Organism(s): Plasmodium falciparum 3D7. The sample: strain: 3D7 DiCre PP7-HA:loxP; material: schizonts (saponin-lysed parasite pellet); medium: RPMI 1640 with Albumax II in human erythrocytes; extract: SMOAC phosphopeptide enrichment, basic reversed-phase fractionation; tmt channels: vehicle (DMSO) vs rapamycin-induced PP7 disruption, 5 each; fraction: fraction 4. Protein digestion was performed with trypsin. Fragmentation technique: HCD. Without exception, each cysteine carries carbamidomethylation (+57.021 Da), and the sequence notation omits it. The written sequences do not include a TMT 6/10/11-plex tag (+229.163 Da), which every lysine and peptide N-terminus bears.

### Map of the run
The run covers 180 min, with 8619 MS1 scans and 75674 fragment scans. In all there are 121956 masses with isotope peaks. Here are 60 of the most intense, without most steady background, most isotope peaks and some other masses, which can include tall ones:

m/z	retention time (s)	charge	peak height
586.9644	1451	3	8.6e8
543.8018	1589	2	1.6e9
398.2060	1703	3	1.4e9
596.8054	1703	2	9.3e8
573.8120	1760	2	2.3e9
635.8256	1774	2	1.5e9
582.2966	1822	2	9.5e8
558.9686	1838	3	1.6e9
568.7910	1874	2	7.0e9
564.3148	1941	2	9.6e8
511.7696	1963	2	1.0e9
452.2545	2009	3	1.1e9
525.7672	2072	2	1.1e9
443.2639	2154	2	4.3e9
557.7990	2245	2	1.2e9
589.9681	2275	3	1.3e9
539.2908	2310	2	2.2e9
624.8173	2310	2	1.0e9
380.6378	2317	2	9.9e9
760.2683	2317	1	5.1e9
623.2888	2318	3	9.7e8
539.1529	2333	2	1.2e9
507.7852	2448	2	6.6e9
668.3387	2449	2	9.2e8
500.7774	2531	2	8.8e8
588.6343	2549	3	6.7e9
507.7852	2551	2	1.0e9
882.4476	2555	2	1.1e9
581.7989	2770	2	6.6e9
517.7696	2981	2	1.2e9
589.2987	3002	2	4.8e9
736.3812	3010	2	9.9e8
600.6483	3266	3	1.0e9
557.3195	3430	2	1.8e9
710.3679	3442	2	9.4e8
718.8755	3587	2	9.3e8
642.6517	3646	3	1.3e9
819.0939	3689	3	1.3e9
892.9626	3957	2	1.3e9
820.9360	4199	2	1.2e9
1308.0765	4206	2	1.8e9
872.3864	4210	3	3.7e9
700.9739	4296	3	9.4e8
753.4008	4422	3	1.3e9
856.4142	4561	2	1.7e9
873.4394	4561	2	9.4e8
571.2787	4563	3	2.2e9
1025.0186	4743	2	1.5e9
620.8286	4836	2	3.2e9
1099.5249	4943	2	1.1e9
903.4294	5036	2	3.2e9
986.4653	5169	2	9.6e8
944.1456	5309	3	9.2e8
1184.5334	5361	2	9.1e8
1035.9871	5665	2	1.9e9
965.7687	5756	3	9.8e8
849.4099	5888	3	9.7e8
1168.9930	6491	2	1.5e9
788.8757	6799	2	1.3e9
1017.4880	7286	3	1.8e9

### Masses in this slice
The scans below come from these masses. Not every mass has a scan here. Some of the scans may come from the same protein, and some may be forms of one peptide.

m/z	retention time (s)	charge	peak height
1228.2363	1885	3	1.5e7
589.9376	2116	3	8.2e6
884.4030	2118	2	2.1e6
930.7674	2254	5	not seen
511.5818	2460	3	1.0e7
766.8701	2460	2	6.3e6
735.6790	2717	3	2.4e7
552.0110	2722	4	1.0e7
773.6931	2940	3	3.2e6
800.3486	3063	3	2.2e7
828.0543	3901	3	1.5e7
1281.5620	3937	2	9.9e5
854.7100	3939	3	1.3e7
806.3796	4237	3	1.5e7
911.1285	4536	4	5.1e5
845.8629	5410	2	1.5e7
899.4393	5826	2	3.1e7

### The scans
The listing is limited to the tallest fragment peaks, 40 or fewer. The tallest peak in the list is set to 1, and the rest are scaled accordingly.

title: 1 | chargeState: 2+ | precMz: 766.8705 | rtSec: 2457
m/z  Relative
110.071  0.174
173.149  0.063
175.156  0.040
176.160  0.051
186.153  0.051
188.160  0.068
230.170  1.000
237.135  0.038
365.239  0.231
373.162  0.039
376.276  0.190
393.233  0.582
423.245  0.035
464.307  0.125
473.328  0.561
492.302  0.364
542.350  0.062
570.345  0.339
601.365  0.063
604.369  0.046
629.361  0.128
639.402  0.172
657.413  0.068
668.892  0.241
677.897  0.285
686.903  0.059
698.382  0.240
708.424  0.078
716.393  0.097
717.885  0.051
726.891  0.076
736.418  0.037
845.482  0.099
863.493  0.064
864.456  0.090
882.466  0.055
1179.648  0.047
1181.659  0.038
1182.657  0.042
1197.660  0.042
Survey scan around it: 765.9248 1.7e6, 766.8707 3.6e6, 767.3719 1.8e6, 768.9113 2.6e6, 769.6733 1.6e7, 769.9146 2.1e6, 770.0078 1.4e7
Assignments: y1 = 376.276, y2 = 473.328, b1 = 393.233, b2 = 492.302, b3 = 629.361, y3-H3PO4 = 542.350, y4-H3PO4 = 639.402, b4-H3PO4 = 698.382, a1 = 365.239, a2 = 464.307, a3 = 601.365, precursor-H3PO4++ = 717.885, internal-VH = 237.135, imm(H) = 110.071, tag ion = 230.170
First choice: YVHS[Phospho]PS[Phospho]PK, probability 99%

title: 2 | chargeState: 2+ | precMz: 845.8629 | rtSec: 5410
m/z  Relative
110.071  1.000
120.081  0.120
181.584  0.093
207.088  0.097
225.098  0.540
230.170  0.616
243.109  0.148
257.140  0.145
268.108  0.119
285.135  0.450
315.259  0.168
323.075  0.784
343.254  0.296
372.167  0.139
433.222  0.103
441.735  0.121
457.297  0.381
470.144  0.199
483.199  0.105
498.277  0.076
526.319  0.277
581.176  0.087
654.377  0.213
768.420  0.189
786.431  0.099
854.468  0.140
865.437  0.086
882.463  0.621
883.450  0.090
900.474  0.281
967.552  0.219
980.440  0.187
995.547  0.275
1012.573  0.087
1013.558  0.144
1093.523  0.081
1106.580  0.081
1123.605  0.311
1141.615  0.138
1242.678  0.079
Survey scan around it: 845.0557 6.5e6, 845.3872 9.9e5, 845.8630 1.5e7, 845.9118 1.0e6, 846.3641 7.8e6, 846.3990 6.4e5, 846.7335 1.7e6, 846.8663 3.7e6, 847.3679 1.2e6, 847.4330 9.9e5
Assignments: y2 = 323.075, y3 = 470.144, b1 = 343.254, b2 = 457.297, b6 = 980.440, b7 = 1093.523, y2-H3PO4 = 225.098, y3-H3PO4 = 372.167, y4-NH3 = 581.176, b3-H3PO4 = 526.319, b4-H3PO4 = 654.377, b5-H3PO4 = 768.420, b6-H3PO4 = 882.463, b7-H3PO4 = 995.547, b8-H3PO4 = 1123.605, a1 = 315.259, internal-QN = 243.109, internal-FH-CO = 257.140, internal-FH = 285.135, imm(H) = 110.071, imm(F) = 120.081, tag ion = 230.170
First choice: LNS[Phospho]QNNIQFHS[Phospho], probability 99%

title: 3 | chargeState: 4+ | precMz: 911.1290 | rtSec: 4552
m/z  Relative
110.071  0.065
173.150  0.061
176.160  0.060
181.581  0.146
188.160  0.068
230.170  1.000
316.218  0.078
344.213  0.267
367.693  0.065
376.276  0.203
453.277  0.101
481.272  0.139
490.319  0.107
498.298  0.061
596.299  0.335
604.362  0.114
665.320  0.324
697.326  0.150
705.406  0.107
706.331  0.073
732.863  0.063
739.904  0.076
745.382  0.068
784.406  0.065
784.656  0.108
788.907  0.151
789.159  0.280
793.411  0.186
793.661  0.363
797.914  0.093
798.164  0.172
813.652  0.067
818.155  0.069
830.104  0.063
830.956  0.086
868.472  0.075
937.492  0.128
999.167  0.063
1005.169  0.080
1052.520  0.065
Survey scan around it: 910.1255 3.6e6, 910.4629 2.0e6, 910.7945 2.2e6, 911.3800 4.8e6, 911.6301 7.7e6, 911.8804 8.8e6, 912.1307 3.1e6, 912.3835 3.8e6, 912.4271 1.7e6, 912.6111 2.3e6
Assignments: none
First choice: no peptide assigned

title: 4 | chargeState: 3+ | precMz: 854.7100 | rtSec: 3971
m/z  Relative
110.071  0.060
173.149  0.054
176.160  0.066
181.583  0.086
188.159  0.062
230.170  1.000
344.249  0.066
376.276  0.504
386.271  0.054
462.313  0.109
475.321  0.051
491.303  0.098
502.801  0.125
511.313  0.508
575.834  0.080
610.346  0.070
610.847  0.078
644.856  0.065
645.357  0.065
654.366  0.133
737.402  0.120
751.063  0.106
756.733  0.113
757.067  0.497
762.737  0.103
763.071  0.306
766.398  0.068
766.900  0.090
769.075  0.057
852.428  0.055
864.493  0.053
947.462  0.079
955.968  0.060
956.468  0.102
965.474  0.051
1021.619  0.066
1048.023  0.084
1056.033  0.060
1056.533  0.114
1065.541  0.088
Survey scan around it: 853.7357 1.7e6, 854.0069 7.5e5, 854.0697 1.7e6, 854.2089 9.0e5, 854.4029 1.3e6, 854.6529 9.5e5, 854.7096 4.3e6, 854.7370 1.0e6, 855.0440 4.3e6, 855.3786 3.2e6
Assignments: y1 = 376.276, y2 = 491.303, y3 = 654.366, b1 = 386.271, b4 = 1021.619, b4++ = 511.313, b5++ = 575.834, y4-H3PO4 = 737.402, y5-H3PO4 = 852.428, y9-NH3++ = 762.737, b4-NH3++ = 502.801, b6-H3PO4++ = 610.346, tag ion = 230.170, b6-H3PO4++ M+1 = 610.847
First choice: RKYDES[Phospho]S[Phospho]QDT[Phospho]YDK, probability 70%; else other, probability 30%

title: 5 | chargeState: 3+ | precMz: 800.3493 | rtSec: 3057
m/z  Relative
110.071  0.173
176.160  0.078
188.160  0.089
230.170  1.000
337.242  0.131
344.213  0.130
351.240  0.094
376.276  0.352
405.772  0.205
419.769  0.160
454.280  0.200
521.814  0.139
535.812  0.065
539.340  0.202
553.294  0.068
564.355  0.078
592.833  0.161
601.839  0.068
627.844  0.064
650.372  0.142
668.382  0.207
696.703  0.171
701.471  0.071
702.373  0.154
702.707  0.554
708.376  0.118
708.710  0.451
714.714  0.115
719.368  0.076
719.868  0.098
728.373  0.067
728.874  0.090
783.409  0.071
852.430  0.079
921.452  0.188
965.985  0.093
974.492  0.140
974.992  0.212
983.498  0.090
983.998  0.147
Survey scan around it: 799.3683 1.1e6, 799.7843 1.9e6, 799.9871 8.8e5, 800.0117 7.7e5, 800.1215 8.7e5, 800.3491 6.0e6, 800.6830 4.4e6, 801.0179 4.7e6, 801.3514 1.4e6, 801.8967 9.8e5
Assignments: none
First choice: unidentified

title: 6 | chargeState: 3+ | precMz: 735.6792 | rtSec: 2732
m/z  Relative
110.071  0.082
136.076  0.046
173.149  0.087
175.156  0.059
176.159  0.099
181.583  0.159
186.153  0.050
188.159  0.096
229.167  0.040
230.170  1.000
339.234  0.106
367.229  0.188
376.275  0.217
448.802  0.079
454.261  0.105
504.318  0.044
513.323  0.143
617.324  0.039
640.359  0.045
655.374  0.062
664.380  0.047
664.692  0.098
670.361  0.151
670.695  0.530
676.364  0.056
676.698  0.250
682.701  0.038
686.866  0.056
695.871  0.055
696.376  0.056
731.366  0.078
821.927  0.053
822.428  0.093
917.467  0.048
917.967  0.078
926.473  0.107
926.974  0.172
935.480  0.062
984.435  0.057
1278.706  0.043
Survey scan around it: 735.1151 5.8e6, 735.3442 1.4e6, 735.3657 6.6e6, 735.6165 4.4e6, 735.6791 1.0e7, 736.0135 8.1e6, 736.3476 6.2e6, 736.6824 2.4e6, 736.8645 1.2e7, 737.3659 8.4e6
Assignments: y1 = 376.275, y3++ = 448.802, y4++ = 513.323, b1 = 367.229, b2 = 454.261, b3 = 617.324, b4 = 731.366, y4-H2O++ = 504.318, a1 = 339.234, imm(H) = 110.071, imm(Y) = 136.076, tag ion = 230.170
First choice: HSYNS[Phospho]S[Phospho]DEYKK, probability 90%

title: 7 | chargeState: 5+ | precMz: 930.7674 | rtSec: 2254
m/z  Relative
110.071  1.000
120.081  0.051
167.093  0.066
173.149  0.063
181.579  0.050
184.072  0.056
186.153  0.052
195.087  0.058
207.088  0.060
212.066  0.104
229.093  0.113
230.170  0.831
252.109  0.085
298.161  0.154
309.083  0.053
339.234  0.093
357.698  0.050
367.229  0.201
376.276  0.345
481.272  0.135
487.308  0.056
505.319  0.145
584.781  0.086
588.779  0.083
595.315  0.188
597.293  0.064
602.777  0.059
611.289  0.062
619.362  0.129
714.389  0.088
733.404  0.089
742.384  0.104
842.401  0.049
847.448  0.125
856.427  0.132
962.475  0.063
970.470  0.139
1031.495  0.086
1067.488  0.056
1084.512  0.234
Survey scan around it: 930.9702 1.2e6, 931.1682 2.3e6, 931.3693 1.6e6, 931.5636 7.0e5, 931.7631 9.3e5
Assignments: y1 = 376.276, y2 = 505.319, y3 = 619.362, y4 = 733.404, y5 = 847.448, y6 = 962.475, b1 = 367.229, b2 = 481.272, b3 = 595.315, b3++ = 298.161, b4 = 742.384, b5 = 856.427, b6 = 970.470, b7 = 1084.512, b8++ = 611.289, y2-H2O = 487.308, y7-H3PO4 = 1031.495, y8-H3PO4++ = 584.781, b7-NH3 = 1067.488, b8-NH3++ = 602.777, a1 = 339.234, a4 = 714.389, internal-GH-CO = 167.093, internal-GH = 195.087, internal-NN = 229.093, internal-NH = 252.109, imm(H) = 110.071, imm(F) = 120.081, tag ion = 230.170
First choice: HNNFNNNHM[Oxidation]NNYNGHNNNNNDDDDNGDHS[Phospho]DNNNEK, probability 90%

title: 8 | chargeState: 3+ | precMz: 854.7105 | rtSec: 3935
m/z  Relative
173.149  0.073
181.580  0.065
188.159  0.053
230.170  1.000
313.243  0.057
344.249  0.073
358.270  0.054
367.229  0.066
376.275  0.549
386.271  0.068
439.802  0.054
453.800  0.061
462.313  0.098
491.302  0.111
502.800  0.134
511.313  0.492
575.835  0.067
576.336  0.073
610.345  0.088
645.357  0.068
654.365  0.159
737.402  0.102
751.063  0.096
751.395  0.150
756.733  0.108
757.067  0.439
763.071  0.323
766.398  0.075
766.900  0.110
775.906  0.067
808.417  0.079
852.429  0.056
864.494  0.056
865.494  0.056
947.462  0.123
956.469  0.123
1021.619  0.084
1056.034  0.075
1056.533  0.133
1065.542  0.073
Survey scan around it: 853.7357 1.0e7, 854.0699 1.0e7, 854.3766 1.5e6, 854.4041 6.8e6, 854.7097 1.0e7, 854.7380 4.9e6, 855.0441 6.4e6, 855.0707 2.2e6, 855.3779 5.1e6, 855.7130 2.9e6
Assignments: y1 = 376.275, y2 = 491.302, y3 = 654.365, b1 = 386.271, b3++ = 453.800, b4 = 1021.619, b4++ = 511.313, b5++ = 575.835, y4-H3PO4 = 737.402, y5-H3PO4 = 852.429, b4-NH3++ = 502.800, b6-H3PO4++ = 610.345, tag ion = 230.170, b5++ M+1 = 576.336
First choice: RKYDES[Phospho]S[Phospho]QDT[Phospho]YDK, probability 99%

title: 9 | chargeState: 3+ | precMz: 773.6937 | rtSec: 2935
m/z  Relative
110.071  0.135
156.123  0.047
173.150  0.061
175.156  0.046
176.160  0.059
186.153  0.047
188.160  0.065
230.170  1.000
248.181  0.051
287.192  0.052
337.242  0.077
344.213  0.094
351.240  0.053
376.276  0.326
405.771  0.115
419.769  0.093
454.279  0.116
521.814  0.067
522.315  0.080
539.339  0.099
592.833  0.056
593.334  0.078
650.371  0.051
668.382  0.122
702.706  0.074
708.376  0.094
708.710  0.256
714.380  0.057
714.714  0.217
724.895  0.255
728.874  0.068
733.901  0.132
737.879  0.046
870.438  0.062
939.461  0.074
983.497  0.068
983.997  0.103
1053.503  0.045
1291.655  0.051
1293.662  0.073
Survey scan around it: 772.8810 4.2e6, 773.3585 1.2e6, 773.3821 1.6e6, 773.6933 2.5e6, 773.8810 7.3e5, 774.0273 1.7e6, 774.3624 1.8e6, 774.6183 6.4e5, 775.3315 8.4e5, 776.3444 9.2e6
Assignments: y1 = 376.276, y2 = 539.339, y3 = 668.382, y5 = 870.438, b1 = 344.213, b2++ = 351.240, b3++ = 419.769, y2-NH3 = 522.315, y3-H2O = 650.371, y6-H3PO4 = 939.461, y7-H3PO4 = 1053.503, b4-H3PO4++ = 454.279, b6-H3PO4++ = 592.833, imm(H) = 110.071, tag ion = 230.170, b6-H3PO4++ M+1 = 593.334
First choice: NKHS[Phospho]YNS[Phospho]SDEYK, probability 85%; else NKHS[Phospho]YNSS[Phospho]DEYK, probability 10%
The fragments leave the site open.

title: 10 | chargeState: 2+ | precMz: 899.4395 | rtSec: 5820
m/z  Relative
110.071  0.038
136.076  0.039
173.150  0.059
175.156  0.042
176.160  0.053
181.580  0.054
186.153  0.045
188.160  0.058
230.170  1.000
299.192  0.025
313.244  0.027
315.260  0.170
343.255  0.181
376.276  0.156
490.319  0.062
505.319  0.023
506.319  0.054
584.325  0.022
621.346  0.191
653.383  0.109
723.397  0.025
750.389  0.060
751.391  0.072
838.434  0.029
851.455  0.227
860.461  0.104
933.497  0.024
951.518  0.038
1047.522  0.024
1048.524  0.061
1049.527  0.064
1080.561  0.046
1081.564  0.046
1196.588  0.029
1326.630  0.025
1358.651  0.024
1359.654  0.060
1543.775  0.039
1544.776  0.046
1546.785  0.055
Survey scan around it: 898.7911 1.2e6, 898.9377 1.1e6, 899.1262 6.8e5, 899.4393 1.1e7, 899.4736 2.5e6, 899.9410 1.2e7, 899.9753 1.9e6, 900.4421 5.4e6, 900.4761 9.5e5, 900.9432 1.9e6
Assignments: y1 = 376.276, y2 = 490.319, y3 = 653.383, b1 = 343.255, b2 = 506.319, b3 = 621.346, b4 = 750.389, b7-H3PO4 = 1047.522, a1 = 315.260, imm(Y) = 136.076, tag ion = 230.170
First choice: IYDELS[Phospho]DYNK, probability 99%

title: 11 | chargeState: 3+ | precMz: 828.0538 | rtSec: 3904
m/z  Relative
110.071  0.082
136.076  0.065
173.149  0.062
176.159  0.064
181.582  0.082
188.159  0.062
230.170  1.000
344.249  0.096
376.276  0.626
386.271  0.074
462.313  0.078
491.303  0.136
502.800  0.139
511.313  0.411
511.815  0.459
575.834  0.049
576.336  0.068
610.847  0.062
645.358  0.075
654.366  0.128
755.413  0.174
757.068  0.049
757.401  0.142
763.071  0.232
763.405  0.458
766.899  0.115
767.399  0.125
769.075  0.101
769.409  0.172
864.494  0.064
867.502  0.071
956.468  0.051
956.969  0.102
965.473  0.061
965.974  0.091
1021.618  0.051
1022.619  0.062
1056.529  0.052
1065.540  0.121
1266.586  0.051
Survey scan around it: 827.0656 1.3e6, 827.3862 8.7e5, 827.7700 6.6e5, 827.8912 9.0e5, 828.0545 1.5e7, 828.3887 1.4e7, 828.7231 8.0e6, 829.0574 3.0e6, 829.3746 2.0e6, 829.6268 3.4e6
Relative to scan 8, the neutral mass is about 79.97 Da lighter. The peaks in common include scan 8's b1, b4, b4++, b5++, y1, y2 and y3.
Assignments: y1 = 376.276, y2 = 491.303, y3 = 654.366, y4 = 755.413, b1 = 386.271, b4 = 1021.618, b4++ = 511.313, b5++ = 575.834, b4-NH3++ = 502.800, imm(Y) = 136.076, tag ion = 230.170, b4++ M+1 = 511.815, b5++ M+1 = 576.336, b4 M+1 = 1022.619
First choice: RKYDES[Phospho]S[Phospho]QDTYDK, probability 98%

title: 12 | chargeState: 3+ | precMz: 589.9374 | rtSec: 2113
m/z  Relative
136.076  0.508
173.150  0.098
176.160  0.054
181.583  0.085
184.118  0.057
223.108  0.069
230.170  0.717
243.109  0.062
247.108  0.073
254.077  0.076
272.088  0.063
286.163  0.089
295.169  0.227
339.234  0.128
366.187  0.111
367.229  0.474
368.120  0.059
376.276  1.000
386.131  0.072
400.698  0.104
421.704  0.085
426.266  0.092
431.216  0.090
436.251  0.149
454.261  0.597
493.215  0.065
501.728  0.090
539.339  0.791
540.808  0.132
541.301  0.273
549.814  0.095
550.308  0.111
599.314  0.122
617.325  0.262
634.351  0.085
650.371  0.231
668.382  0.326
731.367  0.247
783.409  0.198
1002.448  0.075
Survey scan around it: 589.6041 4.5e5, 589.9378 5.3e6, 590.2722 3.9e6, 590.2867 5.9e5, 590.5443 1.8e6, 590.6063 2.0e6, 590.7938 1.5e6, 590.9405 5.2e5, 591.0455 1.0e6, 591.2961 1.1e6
Compared with scan 6, this peptide measures about 437.23 Da lighter. The peaks in common include scan 6's b1, b2, b3, b4 and y1.
Assignments: y1 = 376.276, y2 = 539.339, y3 = 668.382, y4 = 783.409, b1 = 367.229, b1++ = 184.118, b2 = 454.261, b3 = 617.325, b4 = 731.367, b4++ = 366.187, y3-H2O = 650.371, b2-H2O = 436.251, b3-H2O = 599.314, b5-H3PO4++ = 400.698, b7-H3PO4 = 1002.448, b7-H3PO4++ = 501.728, a1 = 339.234, a2 = 426.266, imm(Y) = 136.076, tag ion = 230.170
First choice: HSYNS[Phospho]SDEYK, probability 90%; else HSYNSS[Phospho]DEYK, probability 10%
The fragments leave the site open.

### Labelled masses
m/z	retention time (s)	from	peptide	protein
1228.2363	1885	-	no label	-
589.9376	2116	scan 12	HSYNS[Phospho]SDEYK (site uncertain)	Cyclin-dependent kinase 2 homolog (Q8I1Q9)
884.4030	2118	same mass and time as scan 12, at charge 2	HSYNS[Phospho]SDEYK (site uncertain)	Cyclin-dependent kinase 2 homolog (Q8I1Q9)
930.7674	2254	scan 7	HNNFNNNHM[Oxidation]NNYNGHNNNNNDDDDNGDHS[Phospho]DNNNEK	E3 ubiquitin-protein ligase CHIP (Q8IC12)
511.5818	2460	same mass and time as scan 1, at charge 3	YVHS[Phospho]PS[Phospho]PK	Cyclin-dependent kinase 2 homolog (Q8I1Q9)
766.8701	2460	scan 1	YVHS[Phospho]PS[Phospho]PK	Cyclin-dependent kinase 2 homolog (Q8I1Q9)
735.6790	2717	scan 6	HSYNS[Phospho]S[Phospho]DEYKK	Cyclin-dependent kinase 2 homolog (Q8I1Q9)
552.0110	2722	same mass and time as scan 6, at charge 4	HSYNS[Phospho]S[Phospho]DEYKK	Cyclin-dependent kinase 2 homolog (Q8I1Q9)
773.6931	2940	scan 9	NKHS[Phospho]YNS[Phospho]SDEYK (site uncertain)	Cyclin-dependent kinase 2 homolog (Q8I1Q9)
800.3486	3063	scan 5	no label	-
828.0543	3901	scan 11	RKYDES[Phospho]S[Phospho]QDTYDK	Cyclin-dependent kinase 2 homolog (Q8I1Q9)
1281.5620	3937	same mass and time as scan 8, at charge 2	RKYDES[Phospho]S[Phospho]QDT[Phospho]YDK	Cyclin-dependent kinase 2 homolog (Q8I1Q9)
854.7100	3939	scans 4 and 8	RKYDES[Phospho]S[Phospho]QDT[Phospho]YDK	Cyclin-dependent kinase 2 homolog (Q8I1Q9)
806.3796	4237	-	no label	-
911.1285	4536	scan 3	no label	-
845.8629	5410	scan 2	LNS[Phospho]QNNIQFHS[Phospho]	Cyclin-dependent kinase 2 homolog (Q8I1Q9)
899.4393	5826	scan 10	IYDELS[Phospho]DYNK	Cyclin-dependent kinase 2 homolog (Q8I1Q9)

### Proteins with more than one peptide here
- Scans 1, 2, 6, 8, 9, 10, 11 and 12: 7 peptides of Cyclin-dependent kinase 2 homolog (PF3D7_0417800, Q8I1Q9). These scans cover residues 41-53, 91-98, 103-112, 140-152 and 689-699 of its 699 residues. Scan 4 may belong here too.